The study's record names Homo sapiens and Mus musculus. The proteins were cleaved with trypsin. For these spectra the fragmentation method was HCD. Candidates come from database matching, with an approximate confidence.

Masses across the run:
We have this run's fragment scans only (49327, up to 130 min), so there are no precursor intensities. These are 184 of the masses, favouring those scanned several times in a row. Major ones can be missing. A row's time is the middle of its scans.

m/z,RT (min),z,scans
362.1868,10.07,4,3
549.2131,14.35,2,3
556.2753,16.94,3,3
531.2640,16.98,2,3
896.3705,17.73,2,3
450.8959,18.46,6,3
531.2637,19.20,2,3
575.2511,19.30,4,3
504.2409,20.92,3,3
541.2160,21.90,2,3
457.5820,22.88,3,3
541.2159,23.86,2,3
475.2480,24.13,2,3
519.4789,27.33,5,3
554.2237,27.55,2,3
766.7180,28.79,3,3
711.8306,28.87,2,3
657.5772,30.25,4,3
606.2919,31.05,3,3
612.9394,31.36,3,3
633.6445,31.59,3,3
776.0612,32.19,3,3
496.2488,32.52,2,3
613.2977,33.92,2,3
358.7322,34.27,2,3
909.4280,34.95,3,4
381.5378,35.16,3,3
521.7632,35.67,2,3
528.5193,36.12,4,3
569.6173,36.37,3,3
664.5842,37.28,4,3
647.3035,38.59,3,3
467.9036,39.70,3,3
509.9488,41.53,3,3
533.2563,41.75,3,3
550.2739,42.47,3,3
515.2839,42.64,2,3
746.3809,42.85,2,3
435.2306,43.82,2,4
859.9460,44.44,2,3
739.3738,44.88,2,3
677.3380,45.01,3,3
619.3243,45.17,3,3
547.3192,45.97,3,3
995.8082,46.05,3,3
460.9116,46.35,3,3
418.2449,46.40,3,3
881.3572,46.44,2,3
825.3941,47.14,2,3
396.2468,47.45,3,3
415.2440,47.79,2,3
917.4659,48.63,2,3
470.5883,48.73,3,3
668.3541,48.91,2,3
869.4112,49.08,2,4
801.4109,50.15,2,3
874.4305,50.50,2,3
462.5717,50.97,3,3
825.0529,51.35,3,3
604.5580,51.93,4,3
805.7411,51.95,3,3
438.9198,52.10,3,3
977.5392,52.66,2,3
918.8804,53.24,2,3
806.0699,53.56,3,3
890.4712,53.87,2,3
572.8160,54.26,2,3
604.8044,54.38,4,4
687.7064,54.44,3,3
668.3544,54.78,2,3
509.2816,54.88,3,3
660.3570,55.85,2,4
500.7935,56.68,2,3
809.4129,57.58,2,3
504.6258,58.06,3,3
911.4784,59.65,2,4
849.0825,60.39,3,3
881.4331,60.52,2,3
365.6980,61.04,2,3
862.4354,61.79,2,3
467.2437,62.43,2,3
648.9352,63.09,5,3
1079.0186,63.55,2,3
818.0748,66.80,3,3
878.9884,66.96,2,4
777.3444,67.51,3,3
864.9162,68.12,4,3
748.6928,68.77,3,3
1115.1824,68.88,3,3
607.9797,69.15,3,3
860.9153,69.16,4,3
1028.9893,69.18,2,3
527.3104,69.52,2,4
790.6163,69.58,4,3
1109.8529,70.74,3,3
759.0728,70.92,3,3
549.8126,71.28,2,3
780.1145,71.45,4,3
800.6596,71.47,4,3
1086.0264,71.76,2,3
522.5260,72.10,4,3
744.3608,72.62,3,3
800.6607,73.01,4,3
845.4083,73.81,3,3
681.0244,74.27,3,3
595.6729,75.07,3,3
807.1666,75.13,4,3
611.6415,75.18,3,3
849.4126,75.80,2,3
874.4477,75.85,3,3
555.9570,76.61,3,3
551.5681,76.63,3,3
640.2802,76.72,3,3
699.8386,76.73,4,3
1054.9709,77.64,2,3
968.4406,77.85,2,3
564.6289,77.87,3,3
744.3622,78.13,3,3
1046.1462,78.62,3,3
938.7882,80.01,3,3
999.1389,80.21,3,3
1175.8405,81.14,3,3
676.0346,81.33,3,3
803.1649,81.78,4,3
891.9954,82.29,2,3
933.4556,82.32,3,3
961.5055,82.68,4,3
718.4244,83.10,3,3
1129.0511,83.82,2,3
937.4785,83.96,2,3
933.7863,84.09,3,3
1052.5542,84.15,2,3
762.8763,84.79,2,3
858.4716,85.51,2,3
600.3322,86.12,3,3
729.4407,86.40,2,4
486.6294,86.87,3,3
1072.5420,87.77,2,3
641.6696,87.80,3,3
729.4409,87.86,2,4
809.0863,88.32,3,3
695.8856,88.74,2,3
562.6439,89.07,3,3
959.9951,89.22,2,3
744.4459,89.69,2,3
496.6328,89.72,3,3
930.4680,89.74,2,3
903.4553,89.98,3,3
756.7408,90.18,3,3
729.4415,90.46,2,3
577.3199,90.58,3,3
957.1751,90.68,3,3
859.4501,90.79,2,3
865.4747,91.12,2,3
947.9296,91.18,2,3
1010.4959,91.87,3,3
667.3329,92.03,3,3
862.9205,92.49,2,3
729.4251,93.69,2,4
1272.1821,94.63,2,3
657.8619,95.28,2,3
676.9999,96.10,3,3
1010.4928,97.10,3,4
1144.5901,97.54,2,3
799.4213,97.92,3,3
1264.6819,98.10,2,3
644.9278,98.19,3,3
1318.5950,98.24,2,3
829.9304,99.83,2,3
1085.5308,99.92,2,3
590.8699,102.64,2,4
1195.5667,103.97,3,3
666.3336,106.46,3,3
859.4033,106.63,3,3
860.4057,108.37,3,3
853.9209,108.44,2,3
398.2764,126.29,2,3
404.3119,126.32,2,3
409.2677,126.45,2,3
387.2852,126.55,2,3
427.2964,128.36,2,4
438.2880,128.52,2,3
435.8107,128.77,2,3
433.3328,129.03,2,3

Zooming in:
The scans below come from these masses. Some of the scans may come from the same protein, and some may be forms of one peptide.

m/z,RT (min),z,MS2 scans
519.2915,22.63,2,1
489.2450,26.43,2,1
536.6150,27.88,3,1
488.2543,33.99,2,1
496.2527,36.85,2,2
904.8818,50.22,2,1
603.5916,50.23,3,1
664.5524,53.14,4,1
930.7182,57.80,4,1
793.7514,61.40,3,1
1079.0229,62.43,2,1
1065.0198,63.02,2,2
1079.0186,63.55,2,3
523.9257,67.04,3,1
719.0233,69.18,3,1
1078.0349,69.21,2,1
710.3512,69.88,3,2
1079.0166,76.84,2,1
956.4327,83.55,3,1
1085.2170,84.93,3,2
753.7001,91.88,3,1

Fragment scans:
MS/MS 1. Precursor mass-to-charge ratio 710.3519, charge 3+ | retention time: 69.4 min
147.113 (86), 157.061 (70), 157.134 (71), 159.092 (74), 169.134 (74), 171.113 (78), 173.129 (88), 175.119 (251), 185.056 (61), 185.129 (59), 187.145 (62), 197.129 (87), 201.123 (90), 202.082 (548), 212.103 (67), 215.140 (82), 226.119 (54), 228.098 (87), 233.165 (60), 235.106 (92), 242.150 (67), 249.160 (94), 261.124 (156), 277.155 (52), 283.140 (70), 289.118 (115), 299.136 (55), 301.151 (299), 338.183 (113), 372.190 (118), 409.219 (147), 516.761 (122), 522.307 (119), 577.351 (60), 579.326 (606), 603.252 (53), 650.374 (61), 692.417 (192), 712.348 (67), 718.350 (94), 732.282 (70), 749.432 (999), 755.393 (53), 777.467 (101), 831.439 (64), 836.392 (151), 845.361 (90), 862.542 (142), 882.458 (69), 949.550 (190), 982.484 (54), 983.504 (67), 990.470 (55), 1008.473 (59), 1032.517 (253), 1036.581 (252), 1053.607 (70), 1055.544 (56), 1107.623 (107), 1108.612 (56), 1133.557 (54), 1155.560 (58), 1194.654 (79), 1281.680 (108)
Proposed peptide: SNVASSAAC[+57.0215]SSASSLGLGLAYR 0.99
Source protein: Alpha-internexin (INA, Q16352)
Peaks accounted for:
ion	m/z
y7	749.432
y5	579.326
b2	202.082
b3	301.151
y10	1036.581
y1	175.119
y6	692.417
y9	949.550
y3	409.219
y4	522.307
b4	372.190
y2	338.183
y13	1281.680
y11	1107.623
internal AY	235.106
internal SL	201.123
internal SL-CO	173.129
y12	1194.654
internal VA	171.113
internal LA-CO	157.134
b3-H2O	283.140
y14-H2O++	712.348
internal GLA	242.150
b2-NH3	185.056
internal LA	185.129

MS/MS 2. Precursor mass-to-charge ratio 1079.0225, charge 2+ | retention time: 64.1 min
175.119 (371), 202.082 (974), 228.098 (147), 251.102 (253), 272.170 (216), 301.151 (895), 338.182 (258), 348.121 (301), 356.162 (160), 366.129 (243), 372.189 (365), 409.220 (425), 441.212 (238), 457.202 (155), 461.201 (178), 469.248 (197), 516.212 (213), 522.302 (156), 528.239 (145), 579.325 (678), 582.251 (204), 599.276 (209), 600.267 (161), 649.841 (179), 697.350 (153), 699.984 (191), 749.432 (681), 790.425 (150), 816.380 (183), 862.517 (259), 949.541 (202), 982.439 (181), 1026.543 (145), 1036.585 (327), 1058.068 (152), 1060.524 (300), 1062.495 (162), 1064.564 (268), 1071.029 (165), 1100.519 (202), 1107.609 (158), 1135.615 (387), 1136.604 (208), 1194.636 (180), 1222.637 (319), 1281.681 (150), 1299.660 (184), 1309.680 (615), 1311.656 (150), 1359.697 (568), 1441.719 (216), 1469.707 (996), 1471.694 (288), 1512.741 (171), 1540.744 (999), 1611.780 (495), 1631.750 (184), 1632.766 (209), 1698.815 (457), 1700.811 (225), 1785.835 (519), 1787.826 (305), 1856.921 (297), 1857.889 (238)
Proposed peptide: SNVASSAAC[+57.0215]SSAS[+27.9949]SLGLGLAYR 0.40; or SNVASSAAC[+57.0215]SS[+27.9949]ASSLGLGLAYR 0.25; or SNVASSAAC[+57.0215]S[+27.9949]SASSLGLGLAYR 0.15; or anything else 0.20
The site of the modification is ambiguous.
Source protein: Alpha-internexin (INA, Q16352)
Peaks accounted for, assuming the first:
ion	m/z
y15	1540.744
y14	1469.707
b2	202.082
b3	301.151
y7	749.432
y5	579.325
y13	1309.680
y18	1785.835
y16	1611.780
y17	1698.815
y3	409.220
y11	1135.615
y1	175.119
b4	372.189
y12	1222.637
y8	862.517
y2	338.182
b5-H2O	441.212
b7-H2O	599.276
y9	949.541
b7-NH3	600.267
y4	522.302
b6-H2O	528.239

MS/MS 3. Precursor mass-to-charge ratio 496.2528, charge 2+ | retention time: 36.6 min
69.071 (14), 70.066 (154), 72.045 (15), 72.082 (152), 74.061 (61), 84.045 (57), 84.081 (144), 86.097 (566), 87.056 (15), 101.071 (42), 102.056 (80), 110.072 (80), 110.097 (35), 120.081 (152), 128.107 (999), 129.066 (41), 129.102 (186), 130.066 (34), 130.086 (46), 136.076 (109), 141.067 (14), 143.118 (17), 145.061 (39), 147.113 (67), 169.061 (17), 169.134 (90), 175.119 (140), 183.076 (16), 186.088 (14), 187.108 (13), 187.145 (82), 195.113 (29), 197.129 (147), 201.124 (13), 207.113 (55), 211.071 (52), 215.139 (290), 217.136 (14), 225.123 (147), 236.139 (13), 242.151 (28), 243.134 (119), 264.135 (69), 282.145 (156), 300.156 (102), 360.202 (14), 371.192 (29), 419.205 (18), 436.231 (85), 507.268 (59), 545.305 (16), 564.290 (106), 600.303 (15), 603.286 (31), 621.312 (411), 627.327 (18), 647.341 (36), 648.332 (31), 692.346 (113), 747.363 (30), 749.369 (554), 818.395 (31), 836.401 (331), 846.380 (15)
Proposed peptide: [+42.0106]-LSGAGGAGGFR 0.85; or anything else 0.15
Source protein: Alpha-internexin (INA, Q16352)
Peaks accounted for:
ion	m/z
a1	128.107
imm. L/I	86.097
y9	749.369
y7	621.312
y10	836.401
a2	215.139
b3-H2O	282.145
imm. F	120.081
b2-H2O	225.123
y1	175.119
b2	243.134
y8	692.346
y6	564.290
b3	300.156
y4	436.231
y5	507.268
internal GA-CO	101.071
internal GA	129.066
internal SG	145.061
y10-H2O	818.395
b4	371.192
y4-NH3	419.205
internal GAG	186.088

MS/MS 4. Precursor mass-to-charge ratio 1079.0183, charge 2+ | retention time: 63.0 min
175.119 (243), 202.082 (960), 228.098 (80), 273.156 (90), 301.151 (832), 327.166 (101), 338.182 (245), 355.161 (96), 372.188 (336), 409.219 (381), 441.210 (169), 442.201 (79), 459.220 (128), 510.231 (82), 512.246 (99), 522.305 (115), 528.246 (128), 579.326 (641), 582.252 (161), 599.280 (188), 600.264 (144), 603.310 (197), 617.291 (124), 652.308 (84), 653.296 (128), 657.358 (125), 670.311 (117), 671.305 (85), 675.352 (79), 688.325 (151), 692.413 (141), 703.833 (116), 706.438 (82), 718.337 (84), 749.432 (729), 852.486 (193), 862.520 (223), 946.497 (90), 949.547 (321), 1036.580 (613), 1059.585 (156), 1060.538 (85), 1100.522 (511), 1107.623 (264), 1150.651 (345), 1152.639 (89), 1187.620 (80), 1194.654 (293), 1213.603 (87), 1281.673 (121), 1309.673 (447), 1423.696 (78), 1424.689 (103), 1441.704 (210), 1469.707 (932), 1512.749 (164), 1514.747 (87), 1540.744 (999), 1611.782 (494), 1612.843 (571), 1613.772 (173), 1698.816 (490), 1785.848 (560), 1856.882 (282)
Against scan 1, this peptide measures about 27.99 Da heavier. Recurring here: scan 1's y4, y5, y6, y7, y9, y10, y11 and y12. Moved by the same mass: scan 1's y13 to 1309.673.
Proposed peptide: SNVASSAAC[+57.0215]S[+27.9949]SASSLGLGLAYR 0.85; or anything else 0.15
Source protein: Alpha-internexin (INA, Q16352)
Peaks accounted for:
ion	m/z
y15	1540.744
b2	202.082
y14	1469.707
b3	301.151
y7	749.432
y5	579.326
y10	1036.580
y18	1785.848
y16	1611.782
y17	1698.816
y13	1309.673
y3	409.219
b4	372.188
y9	949.547
y12	1194.654
y19	1856.882
y11	1107.623
y2	338.182
y1	175.119
y8	862.520
b7-H2O	599.280
b5-H2O	441.210
b8	688.325
b7-NH3	600.264
y6	692.413
b5	459.220
b6-H2O	528.246
b7	617.291
b8-H2O	670.311
y4	522.305
b4-NH3	355.161
a3	273.156
b8-NH3	671.305

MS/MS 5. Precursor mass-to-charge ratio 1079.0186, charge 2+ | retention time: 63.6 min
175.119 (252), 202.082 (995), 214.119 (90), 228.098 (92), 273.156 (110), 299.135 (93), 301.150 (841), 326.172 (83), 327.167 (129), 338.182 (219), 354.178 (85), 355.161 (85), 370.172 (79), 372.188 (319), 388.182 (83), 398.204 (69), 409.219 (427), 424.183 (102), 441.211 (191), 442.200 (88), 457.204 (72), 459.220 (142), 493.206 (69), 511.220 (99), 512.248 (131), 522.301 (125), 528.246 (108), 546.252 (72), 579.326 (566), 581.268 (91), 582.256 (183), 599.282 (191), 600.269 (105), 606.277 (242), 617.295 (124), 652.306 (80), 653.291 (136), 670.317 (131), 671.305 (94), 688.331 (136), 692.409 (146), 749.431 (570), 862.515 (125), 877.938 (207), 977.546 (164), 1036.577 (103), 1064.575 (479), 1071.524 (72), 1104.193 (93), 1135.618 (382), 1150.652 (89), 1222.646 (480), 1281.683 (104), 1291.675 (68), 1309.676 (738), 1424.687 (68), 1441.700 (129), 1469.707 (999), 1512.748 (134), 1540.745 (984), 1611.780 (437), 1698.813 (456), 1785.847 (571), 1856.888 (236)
The same precursor as scan 4. A modification may sit on another residue here, which would move the fragments between the two sites. Recurring here: that scan's y8, y13, y14, y15, y16, y17, y18 and y19.
Proposed peptide: SNVASSAAC[+57.0215]SSASS[+27.9949]LGLGLAYR 0.85; or anything else 0.15
Source protein: Alpha-internexin (INA, Q16352)
Peaks accounted for:
ion	m/z
y14	1469.707
b2	202.082
y15	1540.745
b3	301.150
y13	1309.676
y18	1785.847
y7	749.431
y5	579.326
y12	1222.646
y10	1064.575
y17	1698.813
y16	1611.780
y3	409.219
y11	1135.618
b4	372.188
y1	175.119
y19	1856.888
y2	338.182
b5-H2O	441.211
b7-H2O	599.282
y9	977.546
y6	692.409
b5	459.220
b8	688.331
b8-H2O	670.317
y4	522.301
y8	862.515
b7	617.295
a3	273.156
b6-H2O	528.246
b7-NH3	600.269
b8-NH3	671.305
internal NV	214.119
b4-H2O	354.178
b4-NH3	355.161
b6	546.252
y13-H2O	1291.675

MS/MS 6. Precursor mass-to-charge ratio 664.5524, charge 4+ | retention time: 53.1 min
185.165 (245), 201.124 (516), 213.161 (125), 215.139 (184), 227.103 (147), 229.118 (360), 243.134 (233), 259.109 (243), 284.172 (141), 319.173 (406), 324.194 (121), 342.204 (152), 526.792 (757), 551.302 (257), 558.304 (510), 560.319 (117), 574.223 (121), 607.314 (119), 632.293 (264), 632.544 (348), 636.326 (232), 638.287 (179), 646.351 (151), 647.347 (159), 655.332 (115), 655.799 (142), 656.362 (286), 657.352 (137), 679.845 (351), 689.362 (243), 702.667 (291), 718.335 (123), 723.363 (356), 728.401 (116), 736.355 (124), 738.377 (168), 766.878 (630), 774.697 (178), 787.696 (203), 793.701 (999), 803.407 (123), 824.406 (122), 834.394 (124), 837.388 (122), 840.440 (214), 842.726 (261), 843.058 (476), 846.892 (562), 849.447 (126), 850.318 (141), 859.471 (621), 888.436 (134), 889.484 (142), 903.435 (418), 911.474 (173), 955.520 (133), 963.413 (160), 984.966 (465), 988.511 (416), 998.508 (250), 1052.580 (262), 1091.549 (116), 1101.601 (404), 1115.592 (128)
Proposed peptide: [+42.0106]-SFGSEHYLC[+57.0215]SSSSYRKVFGDGSR 0.99
Source protein: Alpha-internexin (INA, Q16352)
Peaks accounted for:
ion	m/z
y21+++	793.701
y14++	766.878
y15++	846.892
y22+++ 13C	843.058
y17++	984.966
y16++	903.435
y3	319.173
y13++	723.363
y12++	679.845
y22++++ 13C	632.544
y18+++	702.667
y22++++	632.293
y22+++	842.726
b2-H2O	259.109
y11++	636.326
y6	638.287
y20+++	774.697
b8	963.413

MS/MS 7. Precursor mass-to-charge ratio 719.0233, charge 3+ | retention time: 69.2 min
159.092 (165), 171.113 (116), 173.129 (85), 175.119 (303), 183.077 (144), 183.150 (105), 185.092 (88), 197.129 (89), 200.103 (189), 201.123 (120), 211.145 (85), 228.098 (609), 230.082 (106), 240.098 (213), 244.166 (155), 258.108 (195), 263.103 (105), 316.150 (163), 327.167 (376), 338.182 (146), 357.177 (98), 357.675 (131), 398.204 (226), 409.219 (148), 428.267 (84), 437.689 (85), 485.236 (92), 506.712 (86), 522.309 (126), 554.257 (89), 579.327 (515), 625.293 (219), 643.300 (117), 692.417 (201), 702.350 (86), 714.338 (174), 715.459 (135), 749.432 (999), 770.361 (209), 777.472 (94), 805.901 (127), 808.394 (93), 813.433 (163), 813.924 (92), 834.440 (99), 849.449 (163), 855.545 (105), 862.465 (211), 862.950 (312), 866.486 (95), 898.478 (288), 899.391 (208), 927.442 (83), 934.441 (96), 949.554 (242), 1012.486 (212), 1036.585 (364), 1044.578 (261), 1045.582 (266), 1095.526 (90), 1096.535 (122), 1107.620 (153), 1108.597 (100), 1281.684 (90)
Against scan 1, this peptide measures about 26.01 Da heavier. Shared peaks include that scan's y4, y5, y6, y7, y9, y10, y11 and y13. Moved by the same mass: scan 1's b2 to 228.098, b3 to 327.167, b4 to 398.204.
Proposed peptide: [+26.0157]-SNVASSAAC[+57.0215]SSASSLGLGLAYR 0.85; or anything else 0.15
Source protein: Alpha-internexin (INA, Q16352)
Peaks accounted for:
ion	m/z
y7	749.432
b2	228.098
y5	579.327
b3	327.167
y10	1036.585
y1	175.119
y9	949.554
b4	398.204
b7-H2O	625.293
y6	692.417
a2	200.103
b8	714.338
y11	1107.620
y3	409.219
y2	338.182
y4	522.309
internal SL	201.123
b7	643.300
internal VA	171.113
b5	485.236
y13	1281.684
b6-H2O	554.257
internal SL-CO	173.129

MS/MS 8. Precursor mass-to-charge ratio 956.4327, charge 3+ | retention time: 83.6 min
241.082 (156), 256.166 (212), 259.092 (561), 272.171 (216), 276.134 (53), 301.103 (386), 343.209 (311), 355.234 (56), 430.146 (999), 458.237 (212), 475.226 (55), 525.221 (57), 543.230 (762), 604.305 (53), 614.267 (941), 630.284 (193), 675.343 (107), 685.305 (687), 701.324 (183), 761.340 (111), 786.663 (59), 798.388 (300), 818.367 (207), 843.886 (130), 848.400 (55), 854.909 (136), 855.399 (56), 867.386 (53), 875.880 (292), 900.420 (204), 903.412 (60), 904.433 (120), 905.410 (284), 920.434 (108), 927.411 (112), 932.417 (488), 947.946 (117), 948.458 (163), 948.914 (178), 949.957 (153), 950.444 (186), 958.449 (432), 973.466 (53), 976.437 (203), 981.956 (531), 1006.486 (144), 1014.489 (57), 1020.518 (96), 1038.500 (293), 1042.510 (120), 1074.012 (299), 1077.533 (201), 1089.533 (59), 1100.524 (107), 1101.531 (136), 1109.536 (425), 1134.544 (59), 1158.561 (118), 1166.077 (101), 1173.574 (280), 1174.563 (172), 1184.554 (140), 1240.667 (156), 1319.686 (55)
Proposed peptide: not identified

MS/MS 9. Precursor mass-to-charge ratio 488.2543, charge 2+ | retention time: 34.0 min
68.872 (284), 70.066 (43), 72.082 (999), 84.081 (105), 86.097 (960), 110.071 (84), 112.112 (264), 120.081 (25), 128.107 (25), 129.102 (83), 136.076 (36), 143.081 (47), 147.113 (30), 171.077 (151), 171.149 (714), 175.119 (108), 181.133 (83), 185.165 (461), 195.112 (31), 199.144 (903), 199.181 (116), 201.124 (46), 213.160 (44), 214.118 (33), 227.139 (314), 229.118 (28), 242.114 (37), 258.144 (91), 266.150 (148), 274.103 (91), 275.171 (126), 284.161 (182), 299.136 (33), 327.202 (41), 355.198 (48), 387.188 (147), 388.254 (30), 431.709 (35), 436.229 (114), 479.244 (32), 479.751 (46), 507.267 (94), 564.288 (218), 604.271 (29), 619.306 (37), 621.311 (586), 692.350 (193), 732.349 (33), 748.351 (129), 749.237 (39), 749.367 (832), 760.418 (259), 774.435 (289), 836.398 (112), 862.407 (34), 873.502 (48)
Compared with scan 3, this peptide measures about 16.00 Da lighter. Shared peaks include that scan's y1, y4, y5, y6, y7, y8, y9 and y10. Moved by the same mass: scan 3's b2 to 227.139, b3 to 284.161, b4 to 355.198.
Proposed peptide: [+26.0157]-LSGAGGAGGFR 0.80; or anything else 0.20
Source protein: Alpha-internexin (INA, Q16352), if the peptide is right
Peaks accounted for:
ion	m/z
imm. L/I	86.097
a2	199.144
y9	749.367
y7	621.311
b2	227.139
a1	112.112
y6	564.288
y8	692.350
b3	284.161
b3-H2O	266.150
y4	436.229
y10	836.398
y1	175.119
y5	507.267
b4	355.198
a4	327.202
y9-NH3	732.349
precursor-H2O++	479.244
imm. F	120.081

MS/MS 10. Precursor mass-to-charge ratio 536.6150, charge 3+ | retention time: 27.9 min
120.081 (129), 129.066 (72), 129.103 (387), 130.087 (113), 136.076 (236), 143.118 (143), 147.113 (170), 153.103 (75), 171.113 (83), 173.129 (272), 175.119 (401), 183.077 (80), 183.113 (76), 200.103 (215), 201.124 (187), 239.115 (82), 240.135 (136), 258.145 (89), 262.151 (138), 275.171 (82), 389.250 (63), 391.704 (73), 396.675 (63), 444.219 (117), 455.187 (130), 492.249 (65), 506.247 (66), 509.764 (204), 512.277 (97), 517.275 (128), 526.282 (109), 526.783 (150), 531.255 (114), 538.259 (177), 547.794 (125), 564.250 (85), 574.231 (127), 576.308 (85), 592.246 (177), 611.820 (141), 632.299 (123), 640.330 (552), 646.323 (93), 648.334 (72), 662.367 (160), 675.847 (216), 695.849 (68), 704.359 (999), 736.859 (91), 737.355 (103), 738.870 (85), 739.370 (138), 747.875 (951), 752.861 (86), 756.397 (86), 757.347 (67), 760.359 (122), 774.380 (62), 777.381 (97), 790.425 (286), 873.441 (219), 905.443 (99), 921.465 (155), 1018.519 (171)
Proposed peptide: LSGAGGAGGFRSQSLSR 0.99
Source protein: Alpha-internexin (INA, Q16352)
Peaks accounted for:
ion	m/z
y15++	704.359
y16++	747.875
y13++	640.330
y1	175.119
a2	173.129
y14++	675.847
b2	201.124
y12++	611.820
y16-H2O++ 13C	739.370
y2	262.151
b3-H2O	240.135
imm. F	120.081
y10++	547.794
b3	258.145
y16-H2O++	738.870
b2-H2O	183.113
internal GA	129.066
y15-NH3++	695.849

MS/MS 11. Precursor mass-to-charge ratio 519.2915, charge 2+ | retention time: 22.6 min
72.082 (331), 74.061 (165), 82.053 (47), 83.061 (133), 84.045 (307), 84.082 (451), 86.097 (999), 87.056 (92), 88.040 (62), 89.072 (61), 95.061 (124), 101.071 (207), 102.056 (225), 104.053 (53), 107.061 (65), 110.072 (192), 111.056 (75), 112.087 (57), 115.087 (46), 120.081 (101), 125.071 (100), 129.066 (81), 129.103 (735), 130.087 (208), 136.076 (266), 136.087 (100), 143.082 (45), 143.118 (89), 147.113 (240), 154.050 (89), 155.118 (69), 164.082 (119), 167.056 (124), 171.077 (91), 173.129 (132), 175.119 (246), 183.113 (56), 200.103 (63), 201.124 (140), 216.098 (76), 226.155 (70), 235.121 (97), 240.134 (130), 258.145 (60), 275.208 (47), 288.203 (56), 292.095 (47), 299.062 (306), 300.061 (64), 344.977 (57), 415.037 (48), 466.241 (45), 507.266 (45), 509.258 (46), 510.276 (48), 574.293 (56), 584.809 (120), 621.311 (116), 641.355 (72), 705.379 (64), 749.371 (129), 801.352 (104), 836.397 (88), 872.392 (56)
Proposed peptide: unassigned

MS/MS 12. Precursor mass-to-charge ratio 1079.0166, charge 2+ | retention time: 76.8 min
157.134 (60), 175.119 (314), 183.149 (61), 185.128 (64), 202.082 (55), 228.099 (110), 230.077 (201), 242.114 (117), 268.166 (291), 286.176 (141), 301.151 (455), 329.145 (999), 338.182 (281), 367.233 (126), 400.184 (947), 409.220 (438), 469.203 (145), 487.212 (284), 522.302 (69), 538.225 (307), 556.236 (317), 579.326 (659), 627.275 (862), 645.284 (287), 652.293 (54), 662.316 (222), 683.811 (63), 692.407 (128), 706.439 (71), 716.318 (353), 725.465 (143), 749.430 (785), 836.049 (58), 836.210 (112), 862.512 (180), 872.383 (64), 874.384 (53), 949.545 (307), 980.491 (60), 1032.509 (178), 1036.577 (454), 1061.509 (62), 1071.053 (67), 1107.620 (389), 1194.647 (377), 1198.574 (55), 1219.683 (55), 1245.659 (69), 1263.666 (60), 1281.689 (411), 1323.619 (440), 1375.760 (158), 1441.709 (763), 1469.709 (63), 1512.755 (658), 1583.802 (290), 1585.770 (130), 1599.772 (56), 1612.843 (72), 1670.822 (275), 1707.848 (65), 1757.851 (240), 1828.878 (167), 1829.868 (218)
The same precursor as scan 4, but 14 min later. A modification may sit on another residue here, which would move the fragments between the two sites. The peaks in common include scan 4's y5, y6, y7, y8, y9, y10, y11 and y12.
Proposed peptide: [+27.9949]-SNVASSAAC[+57.0215]SSASSLGLGLAYR 0.75; or S[+27.9949]NVASSAAC[+57.0215]SSASSLGLGLAYR 0.15
The site of the modification is ambiguous.
Source protein: Alpha-internexin (INA, Q16352)
Peaks accounted for, assuming the first:
ion	m/z
b3	329.145
b4	400.184
b7-H2O	627.275
y7	749.430
y14	1441.709
y5	579.326
y15	1512.755
a3	301.151
y10	1036.577
y3	409.220
y13	1281.689
y11	1107.620
y12	1194.647
b8	716.318
b6-H2O	556.236
y1	175.119
y9	949.545
y16	1583.802
b7	645.284
b5	487.212
y2	338.182
y17	1670.822
y18	1757.851
y19 13C	1829.868
b2	230.077
y8	862.512
y19	1828.878
b5-H2O	469.203
y6	692.407
y4	522.302
internal LA	185.128
internal LA-CO	157.134
y13-H2O	1263.666
a2	202.082

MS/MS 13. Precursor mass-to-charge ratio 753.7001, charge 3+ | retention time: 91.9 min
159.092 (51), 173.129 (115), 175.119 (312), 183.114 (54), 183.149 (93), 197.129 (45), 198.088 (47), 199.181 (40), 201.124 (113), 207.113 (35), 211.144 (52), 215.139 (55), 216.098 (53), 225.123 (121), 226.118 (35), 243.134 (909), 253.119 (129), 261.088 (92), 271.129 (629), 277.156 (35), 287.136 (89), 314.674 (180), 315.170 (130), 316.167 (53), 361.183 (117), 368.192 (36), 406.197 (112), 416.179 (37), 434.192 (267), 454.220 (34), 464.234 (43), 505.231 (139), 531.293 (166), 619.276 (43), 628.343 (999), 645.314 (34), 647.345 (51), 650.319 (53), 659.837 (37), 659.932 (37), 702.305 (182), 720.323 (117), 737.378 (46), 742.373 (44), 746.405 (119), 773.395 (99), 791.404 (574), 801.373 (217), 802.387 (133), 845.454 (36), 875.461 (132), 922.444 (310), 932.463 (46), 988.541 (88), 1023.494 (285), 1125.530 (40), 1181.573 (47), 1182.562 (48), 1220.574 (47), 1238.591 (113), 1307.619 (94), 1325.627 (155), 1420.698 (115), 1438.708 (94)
Proposed peptide: [+42.0106]-DLYANTVLSGGSTM[+15.9949]YPGIADR 0.90
Source protein: Beta-actin-like protein 2 (ACTBL2, Q562R1)
Peaks accounted for:
ion	m/z
y6	628.343
a2	243.134
b2	271.129
y7	791.404
y1	175.119
b3	434.192
b7-H2O	801.373
b6-H2O	702.305
y6++	314.674
y5	531.293
b4	505.231
b2-H2O	253.119
y3	361.183
b6	720.323
internal TV-CO	173.129
internal TV	201.124
a3	406.197
y7-H2O	773.395
internal ANT	287.136
internal TV-H2O	183.114
internal NT	216.098
b12	1220.574
internal NT-H2O	198.088
b8	932.463
b5	619.276
b3-H2O	416.179
internal LY	277.156

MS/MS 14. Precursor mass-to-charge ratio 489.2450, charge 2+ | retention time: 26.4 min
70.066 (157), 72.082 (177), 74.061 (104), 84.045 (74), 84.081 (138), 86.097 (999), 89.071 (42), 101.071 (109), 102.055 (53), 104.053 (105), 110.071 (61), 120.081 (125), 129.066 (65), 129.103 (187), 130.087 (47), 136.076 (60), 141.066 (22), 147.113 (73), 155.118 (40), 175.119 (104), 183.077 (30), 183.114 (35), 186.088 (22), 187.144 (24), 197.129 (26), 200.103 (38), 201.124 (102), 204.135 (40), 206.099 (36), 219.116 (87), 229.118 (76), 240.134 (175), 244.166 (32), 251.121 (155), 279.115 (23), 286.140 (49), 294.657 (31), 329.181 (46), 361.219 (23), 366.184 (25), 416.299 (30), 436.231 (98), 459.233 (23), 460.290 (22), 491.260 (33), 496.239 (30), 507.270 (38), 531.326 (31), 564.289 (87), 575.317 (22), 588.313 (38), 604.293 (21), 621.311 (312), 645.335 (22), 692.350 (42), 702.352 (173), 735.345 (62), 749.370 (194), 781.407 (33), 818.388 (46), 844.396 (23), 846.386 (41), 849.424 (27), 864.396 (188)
Relative to scan 3, the neutral mass is about 14.02 Da lighter. Shared peaks include that scan's y1, y4, y5, y6, y7, y8 and y9. Shifted by that mass: that scan's b2 to 229.118, b3 to 286.140.
Proposed peptide: LS[+27.9949]GAGGAGGFR 0.85; or anything else 0.15
Source protein: Alpha-internexin (INA, Q16352)
Peaks accounted for:
ion	m/z
imm. L/I	86.097
y7	621.311
y9	749.370
y10	864.396
imm. F	120.081
internal GA-CO	101.071
y1	175.119
a2	201.124
y4	436.231
y6	564.289
b2	229.118
internal GA	129.066
b3	286.140
y8	692.350
y10-H2O	846.386
y5	507.270
internal GAG	186.088

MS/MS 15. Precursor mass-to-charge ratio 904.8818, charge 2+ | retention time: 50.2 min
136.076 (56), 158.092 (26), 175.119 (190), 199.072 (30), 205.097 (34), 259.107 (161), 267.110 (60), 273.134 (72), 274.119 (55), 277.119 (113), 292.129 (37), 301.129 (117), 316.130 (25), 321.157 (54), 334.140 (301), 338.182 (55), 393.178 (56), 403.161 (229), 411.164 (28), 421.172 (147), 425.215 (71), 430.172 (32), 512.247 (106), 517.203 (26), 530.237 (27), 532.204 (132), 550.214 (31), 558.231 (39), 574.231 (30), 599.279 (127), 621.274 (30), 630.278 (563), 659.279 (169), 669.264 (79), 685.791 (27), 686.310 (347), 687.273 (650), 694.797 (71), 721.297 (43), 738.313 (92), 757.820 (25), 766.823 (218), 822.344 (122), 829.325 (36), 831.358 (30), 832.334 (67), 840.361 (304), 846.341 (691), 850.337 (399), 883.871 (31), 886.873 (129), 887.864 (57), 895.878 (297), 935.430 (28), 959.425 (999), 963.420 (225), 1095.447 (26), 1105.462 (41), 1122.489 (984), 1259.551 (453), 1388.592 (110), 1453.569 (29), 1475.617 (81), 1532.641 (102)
Proposed peptide: [+42.0106]-SFGSEHYLC[+57.0215]SSSSYR 0.99
Source protein: Alpha-internexin (INA, Q16352)
Peaks accounted for:
ion	m/z
y8	959.425
y9	1122.489
y7	846.341
b6	687.273
y10++	630.278
y10	1259.551
b7	850.337
y6	686.310
y14++	840.361
b3	334.140
precursor-H2O++	895.878
b4-H2O	403.161
b8	963.420
y13++	766.823
y1	175.119
a6	659.279
b2-H2O	259.107
b4	421.172
b5-H2O	532.204
y5	599.279
a7	822.344
internal HY	301.129
b2	277.119
y11	1388.592
y4	512.247
y13	1532.641
y12++	738.313
y12	1475.617
b6-H2O	669.264
internal HY-CO	273.134
y3	425.215
y11++	694.797
b7-H2O	832.334
internal EH	267.110
a4	393.178
imm. Y	136.076
y2	338.182
internal FGS-H2O	274.119
y2-NH3	321.157
internal FGS	292.129
internal FG	205.097
internal EHY	430.172
b5	550.214
y10-H2O++	621.274
y14-H2O++	831.358
b13-H2O	1453.569
internal GSEH	411.164
a8	935.430
y11-H2O++	685.791
y1-NH3	158.092
internal SEHY	517.203
b3-H2O	316.130
y13-H2O++	757.820

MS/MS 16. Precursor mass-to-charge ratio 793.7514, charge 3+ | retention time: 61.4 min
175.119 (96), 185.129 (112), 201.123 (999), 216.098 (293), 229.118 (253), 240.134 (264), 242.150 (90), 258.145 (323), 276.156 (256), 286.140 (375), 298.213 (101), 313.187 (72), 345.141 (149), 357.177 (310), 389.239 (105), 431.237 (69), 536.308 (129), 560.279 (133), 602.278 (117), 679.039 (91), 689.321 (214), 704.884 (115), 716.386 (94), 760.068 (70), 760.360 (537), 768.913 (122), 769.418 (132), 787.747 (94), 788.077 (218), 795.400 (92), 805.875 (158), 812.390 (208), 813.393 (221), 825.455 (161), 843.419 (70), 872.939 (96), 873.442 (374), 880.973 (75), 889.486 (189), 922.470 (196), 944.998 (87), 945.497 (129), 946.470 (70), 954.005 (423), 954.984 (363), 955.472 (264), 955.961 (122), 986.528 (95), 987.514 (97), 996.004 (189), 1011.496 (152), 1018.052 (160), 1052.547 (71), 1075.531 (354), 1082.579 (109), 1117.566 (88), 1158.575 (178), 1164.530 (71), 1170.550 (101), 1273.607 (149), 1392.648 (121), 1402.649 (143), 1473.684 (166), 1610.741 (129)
Proposed peptide: TNEKEQLQGLNDRFAVFIEK 0.99
Source protein: Alpha-internexin (INA, Q16352)
Peaks accounted for:
ion	m/z
y16++	954.005
y2-H2O	258.145
b2	216.098
y2	276.156
precursor-NH3+++	788.077
b16++	922.470
b17++	996.004
y15++	889.486
y14++	825.455
y17++	1018.052
b3	345.141
y13++ 13C	769.418
y16-NH3++	945.497
y4	536.308
y13++	768.913
b5	602.278
y12++	704.884
y18++	1082.579
y3	389.239
b15++	872.939
precursor-H2O+++	787.747
y17+++	679.039
y16-H2O++	944.998
y15-NH3++	880.973
b18++	1052.547
y19+++	760.068
b7	843.419

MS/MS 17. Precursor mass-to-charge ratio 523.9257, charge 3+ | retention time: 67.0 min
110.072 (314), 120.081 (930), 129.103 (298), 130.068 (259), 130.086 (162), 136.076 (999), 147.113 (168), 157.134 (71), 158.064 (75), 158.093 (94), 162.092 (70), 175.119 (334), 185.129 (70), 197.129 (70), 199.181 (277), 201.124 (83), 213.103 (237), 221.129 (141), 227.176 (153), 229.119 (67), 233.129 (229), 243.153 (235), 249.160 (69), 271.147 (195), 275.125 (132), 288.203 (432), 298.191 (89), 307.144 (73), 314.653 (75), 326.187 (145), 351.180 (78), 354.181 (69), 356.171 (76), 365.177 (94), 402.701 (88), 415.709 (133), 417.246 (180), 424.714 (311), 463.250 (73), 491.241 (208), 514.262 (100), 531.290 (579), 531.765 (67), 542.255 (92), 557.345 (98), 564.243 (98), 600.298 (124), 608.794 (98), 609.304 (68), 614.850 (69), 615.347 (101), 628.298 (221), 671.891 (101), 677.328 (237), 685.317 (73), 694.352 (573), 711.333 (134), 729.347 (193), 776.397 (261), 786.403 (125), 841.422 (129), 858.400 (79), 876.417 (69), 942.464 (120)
Proposed peptide: [+27.9949]-IWYHTFYNELR 0.90
Source protein: Beta-actin-like protein 2 (ACTBL2, Q562R1)
Peaks accounted for:
ion	m/z
imm. Y	136.076
imm. F	120.081
y4	531.290
y5	694.352
y2	288.203
y1	175.119
imm. H	110.072
y5-NH3	677.328
b4	628.298
b5	729.347
y3	417.246
b5-H2O	711.333
y6	841.422
a4	600.298
y7	942.464
y4-NH3	514.262
y1-NH3	158.093
b5++	365.177
b6-H2O	858.400
b5-H2O++	356.171
b4++	314.653
b6	876.417

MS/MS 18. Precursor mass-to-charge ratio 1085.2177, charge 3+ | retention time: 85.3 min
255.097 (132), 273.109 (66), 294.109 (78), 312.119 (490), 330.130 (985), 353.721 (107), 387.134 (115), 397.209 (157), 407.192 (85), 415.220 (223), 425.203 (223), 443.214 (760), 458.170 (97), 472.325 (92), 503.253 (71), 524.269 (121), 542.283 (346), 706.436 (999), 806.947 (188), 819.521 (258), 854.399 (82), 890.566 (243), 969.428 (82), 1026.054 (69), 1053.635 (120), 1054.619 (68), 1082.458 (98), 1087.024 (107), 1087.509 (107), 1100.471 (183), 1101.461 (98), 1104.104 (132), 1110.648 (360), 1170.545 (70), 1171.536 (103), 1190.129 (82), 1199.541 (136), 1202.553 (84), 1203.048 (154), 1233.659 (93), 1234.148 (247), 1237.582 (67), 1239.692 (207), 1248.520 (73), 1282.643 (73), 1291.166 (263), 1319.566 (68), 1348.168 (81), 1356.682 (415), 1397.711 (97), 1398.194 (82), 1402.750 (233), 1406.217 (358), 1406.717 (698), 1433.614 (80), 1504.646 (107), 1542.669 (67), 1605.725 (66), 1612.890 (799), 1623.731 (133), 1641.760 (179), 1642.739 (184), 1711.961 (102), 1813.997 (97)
Proposed peptide: not identified

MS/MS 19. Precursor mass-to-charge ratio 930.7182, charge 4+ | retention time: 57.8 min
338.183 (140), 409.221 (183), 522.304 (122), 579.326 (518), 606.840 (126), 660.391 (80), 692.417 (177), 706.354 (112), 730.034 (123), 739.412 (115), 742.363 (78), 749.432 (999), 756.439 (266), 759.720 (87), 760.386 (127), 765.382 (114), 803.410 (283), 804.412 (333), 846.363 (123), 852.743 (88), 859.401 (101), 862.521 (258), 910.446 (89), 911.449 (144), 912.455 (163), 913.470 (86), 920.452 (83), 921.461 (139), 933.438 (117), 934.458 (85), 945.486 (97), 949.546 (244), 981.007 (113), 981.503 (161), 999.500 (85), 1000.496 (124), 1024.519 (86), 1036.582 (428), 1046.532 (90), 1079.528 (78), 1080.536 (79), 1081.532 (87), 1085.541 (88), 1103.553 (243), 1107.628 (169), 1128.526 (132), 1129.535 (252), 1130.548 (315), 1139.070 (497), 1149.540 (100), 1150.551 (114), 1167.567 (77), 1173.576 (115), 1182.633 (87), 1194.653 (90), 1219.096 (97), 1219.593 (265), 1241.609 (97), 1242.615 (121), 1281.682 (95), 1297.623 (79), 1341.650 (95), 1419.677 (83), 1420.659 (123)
Proposed peptide: LSGAGGAGGFRSQSLSRSNVASSAAC[+57.0215]SSASSLGLGLAYR selected as M+2 0.90
Source protein: Alpha-internexin (INA, Q16352)
Peaks accounted for:
ion	m/z
y7	749.432
y5	579.326
b25++	1139.070
y10	1036.582
y35+++	1130.548
b26++ 13C	1219.593
y8	862.521
b13-NH3	1129.535
y9	949.546
b24++	1103.553
y3	409.221
y6	692.417
y11	1107.628
b21++ 13C	981.503
y2	338.183
b12-H2O	1000.496
y4	522.304
b21++	981.007
b20++	945.486
b26++	1219.096
b29++	1341.650
y13	1281.682
y12	1194.653
b25+++	759.720
b11-H2O	913.470
b22++	1024.519
b31-H2O++	1419.677
b28-NH3++	1297.623

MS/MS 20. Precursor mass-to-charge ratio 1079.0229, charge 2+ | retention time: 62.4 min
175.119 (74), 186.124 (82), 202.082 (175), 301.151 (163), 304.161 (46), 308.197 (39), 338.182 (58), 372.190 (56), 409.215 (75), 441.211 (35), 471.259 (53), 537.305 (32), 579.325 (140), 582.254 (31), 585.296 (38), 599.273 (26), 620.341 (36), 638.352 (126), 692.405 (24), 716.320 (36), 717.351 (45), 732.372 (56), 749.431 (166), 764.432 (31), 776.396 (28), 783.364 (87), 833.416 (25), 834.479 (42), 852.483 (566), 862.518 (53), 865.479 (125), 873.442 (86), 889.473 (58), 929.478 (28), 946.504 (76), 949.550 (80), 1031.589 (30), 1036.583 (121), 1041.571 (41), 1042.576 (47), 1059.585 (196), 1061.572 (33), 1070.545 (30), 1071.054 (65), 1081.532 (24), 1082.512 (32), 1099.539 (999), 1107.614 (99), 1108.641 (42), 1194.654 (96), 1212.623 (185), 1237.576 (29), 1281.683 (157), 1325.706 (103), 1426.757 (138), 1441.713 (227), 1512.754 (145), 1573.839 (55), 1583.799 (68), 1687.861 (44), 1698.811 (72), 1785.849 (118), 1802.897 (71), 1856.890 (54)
Same precursor as scan 5. A modification may sit on another residue here, which would move the fragments between the two sites. Shared peaks include that scan's y3, y5, y6, y7, y8, y17, y18 and y19.
Proposed peptide: SNVASS[+27.9949]AAC[+57.0215]SSASSLGLGLAYR 0.90
Source protein: Alpha-internexin (INA, Q16352)
Peaks accounted for:
ion	m/z
y14	1441.713
b2	202.082
y7	749.431
b3	301.151
y13	1281.683
y15	1512.754
y5	579.325
y10	1036.583
y18	1785.849
y11	1107.614
y12	1194.654
y9	949.550
y3	409.215
y1	175.119
y17	1698.811
y16	1583.799
y2	338.182
b4	372.190
y19	1856.890
y8	862.518
b8	716.320
b5-H2O	441.211
y6	692.405

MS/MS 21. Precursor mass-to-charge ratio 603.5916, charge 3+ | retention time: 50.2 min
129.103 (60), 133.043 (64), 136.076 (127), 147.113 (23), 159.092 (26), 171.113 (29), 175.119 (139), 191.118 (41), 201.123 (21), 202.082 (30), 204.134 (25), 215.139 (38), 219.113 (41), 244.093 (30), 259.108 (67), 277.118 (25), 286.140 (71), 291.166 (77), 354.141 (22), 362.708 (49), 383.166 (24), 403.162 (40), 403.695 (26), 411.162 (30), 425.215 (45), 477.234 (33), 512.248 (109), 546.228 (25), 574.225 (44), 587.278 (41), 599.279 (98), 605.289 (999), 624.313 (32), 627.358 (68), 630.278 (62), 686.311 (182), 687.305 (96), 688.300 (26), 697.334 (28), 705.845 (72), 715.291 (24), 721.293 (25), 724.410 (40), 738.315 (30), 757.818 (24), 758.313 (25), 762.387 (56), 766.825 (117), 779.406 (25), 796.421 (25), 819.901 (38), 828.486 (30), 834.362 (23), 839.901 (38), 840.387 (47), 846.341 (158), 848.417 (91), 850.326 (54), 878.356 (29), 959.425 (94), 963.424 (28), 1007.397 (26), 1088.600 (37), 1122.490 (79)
The same neutral mass as scan 15, at another charge and at about the same time. Recurring here: that scan's y5, y6, y7, y8, y9, y10++, y12++ and y13++.
Proposed peptide: [+42.0106]-SFGSEHYLC[+57.0215]SSSSYR 0.99
Source protein: Alpha-internexin (INA, Q16352)
Peaks accounted for:
ion	m/z
y6	686.311
y7	846.341
y1	175.119
imm. Y	136.076
y13++	766.825
y4	512.248
y5	599.279
y8	959.425
y9	1122.490
b2-H2O	259.108
imm. C(cam)	133.043
y10++	630.278
y3	425.215
b4-H2O	403.162
internal GSEH	411.162
y12++	738.315
b8	963.424
y13-NH3++	758.313
b2	277.118
y13-H2O++	757.818
internal SEH	354.141

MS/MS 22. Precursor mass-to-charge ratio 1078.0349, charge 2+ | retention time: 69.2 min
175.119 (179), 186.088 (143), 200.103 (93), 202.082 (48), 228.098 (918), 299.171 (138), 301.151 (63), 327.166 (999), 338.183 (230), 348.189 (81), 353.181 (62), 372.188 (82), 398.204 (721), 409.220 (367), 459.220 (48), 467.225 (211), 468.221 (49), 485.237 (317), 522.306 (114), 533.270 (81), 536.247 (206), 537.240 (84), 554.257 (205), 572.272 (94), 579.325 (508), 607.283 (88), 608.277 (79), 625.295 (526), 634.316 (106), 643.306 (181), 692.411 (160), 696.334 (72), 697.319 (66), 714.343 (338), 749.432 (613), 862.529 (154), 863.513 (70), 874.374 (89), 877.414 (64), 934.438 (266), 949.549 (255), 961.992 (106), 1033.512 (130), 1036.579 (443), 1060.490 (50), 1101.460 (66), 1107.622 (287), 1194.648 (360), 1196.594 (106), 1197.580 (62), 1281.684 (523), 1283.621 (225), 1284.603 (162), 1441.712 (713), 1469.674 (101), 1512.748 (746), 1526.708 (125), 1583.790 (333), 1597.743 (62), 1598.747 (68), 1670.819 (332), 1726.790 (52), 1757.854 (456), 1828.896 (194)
The same neutral mass as scan 7, at another charge and at about the same time. The peaks in common include scan 7's y4, y5, y6, y7, y9, y10, y11 and y13.
Proposed peptide: [+26.0157]-SNVASSAAC[+57.0215]SSASSLGLGLAYR 0.75; or anything else 0.25
Source protein: Alpha-internexin (INA, Q16352), if the peptide is right
Peaks accounted for:
ion	m/z
b3	327.166
b2	228.098
y15	1512.748
b4	398.204
y14	1441.712
y7	749.432
b7-H2O	625.295
y13	1281.684
y5	579.325
y18	1757.854
y10	1036.579
y3	409.220
y12	1194.648
b8	714.343
y16	1583.790
y17	1670.819
b5	485.237
y11	1107.622
y9	949.549
y2	338.183
b5-H2O	467.225
b6-H2O	554.257
y19	1828.896
b7	643.306
y1	175.119
y6	692.411
a3	299.171
y4	522.306
b6	572.272
a2	200.103
b9	874.374
internal NVAS	372.188
b8-H2O	696.334
b12-H2O	1101.460
b8-NH3	697.319

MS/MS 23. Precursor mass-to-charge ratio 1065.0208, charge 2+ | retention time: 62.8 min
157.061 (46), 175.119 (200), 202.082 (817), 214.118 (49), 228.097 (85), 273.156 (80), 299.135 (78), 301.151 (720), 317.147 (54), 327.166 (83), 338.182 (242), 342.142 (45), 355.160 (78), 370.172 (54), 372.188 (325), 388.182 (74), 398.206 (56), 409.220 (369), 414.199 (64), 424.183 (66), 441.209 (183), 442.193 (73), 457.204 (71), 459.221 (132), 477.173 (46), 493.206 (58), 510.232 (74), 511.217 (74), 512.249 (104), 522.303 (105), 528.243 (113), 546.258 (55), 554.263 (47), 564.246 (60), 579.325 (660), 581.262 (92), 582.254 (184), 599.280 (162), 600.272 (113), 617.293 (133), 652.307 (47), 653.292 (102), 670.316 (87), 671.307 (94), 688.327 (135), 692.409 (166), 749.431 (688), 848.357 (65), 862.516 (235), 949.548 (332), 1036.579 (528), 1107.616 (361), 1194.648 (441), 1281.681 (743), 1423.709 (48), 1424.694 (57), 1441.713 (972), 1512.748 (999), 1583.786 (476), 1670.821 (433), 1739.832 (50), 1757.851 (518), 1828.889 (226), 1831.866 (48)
The same neutral mass as scan 1, in a different charge state, but 7 min earlier. Recurring here: that scan's y5, y6, y7, y9, y10, y11, y12 and y13.
Proposed peptide: SNVASSAAC[+57.0215]SSASSLGLGLAYR 0.99
Source protein: Alpha-internexin (INA, Q16352)
Peaks accounted for:
ion	m/z
y15	1512.748
y14	1441.713
b2	202.082
y13	1281.681
b3	301.151
y7	749.431
y5	579.325
y10	1036.579
y18	1757.851
y16	1583.786
y12	1194.648
y17	1670.821
y3	409.220
y11	1107.616
y9	949.548
b4	372.188
y2	338.182
y8	862.516
y19	1828.889
y1	175.119
b5-H2O	441.209
y6	692.409
b7-H2O	599.280
b8	688.327
b7	617.293
b5	459.221
b6-H2O	528.243
y4	522.303
b8-NH3	671.307
b8-H2O	670.316
a3	273.156
b4-NH3	355.160
b5-NH3	442.193
b9	848.357
y14-NH3	1424.694
b6	546.258
internal ASSA	317.147
y18-H2O	1739.832
internal NV	214.118
y14-H2O	1423.709

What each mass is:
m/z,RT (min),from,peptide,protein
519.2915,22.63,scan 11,unassigned,-
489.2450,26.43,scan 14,LS[+27.9949]GAGGAGGFR,INA
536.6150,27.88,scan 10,LSGAGGAGGFRSQSLSR,INA
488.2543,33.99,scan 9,[+26.0157]-LSGAGGAGGFR (uncertain),"INA, if the peptide is right"
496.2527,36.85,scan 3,[+42.0106]-LSGAGGAGGFR,INA
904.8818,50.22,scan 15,[+42.0106]-SFGSEHYLC[+57.0215]SSSSYR,INA
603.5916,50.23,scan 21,[+42.0106]-SFGSEHYLC[+57.0215]SSSSYR,INA
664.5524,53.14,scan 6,[+42.0106]-SFGSEHYLC[+57.0215]SSSSYRKVFGDGSR,INA
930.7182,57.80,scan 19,LSGAGGAGGFRSQSLSRSNVASSAAC[+57.0215]SSASSLGLGLAYR selected as M+2,INA
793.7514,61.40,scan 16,TNEKEQLQGLNDRFAVFIEK,INA
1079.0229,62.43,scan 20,SNVASS[+27.9949]AAC[+57.0215]SSASSLGLGLAYR,INA
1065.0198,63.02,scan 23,SNVASSAAC[+57.0215]SSASSLGLGLAYR,INA
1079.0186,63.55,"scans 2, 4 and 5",SNVASSAAC[+57.0215]SSASS[+27.9949]LGLGLAYR,INA
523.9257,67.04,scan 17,[+27.9949]-IWYHTFYNELR,ACTBL2
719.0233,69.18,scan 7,[+26.0157]-SNVASSAAC[+57.0215]SSASSLGLGLAYR,INA
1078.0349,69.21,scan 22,[+26.0157]-SNVASSAAC[+57.0215]SSASSLGLGLAYR (uncertain),"INA, if the peptide is right"
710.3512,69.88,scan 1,SNVASSAAC[+57.0215]SSASSLGLGLAYR,INA
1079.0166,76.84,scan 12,[+27.9949]-SNVASSAAC[+57.0215]SSASSLGLGLAYR (site uncertain),INA
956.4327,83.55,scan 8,unassigned,-
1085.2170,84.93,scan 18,unassigned,-
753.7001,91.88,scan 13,[+42.0106]-DLYANTVLSGGSTM[+15.9949]YPGIADR,ACTBL2

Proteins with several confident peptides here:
- Scans 1, 2, 3, 4, 5, 6, 7, 10, 12, 14, 15, 16, 19, 20, 21 and 23: 7 peptides of Alpha-internexin (INA, Q16352). These scans cover residues 2-24, 29-67 and 92-111 of its 499 residues. Scans 9 and 22 may belong here too.
- Scans 13 and 17: 2 peptides of Beta-actin-like protein 2 (ACTBL2, Q562R1). These scans cover residues 86-96 and 293-313 of its 376 residues.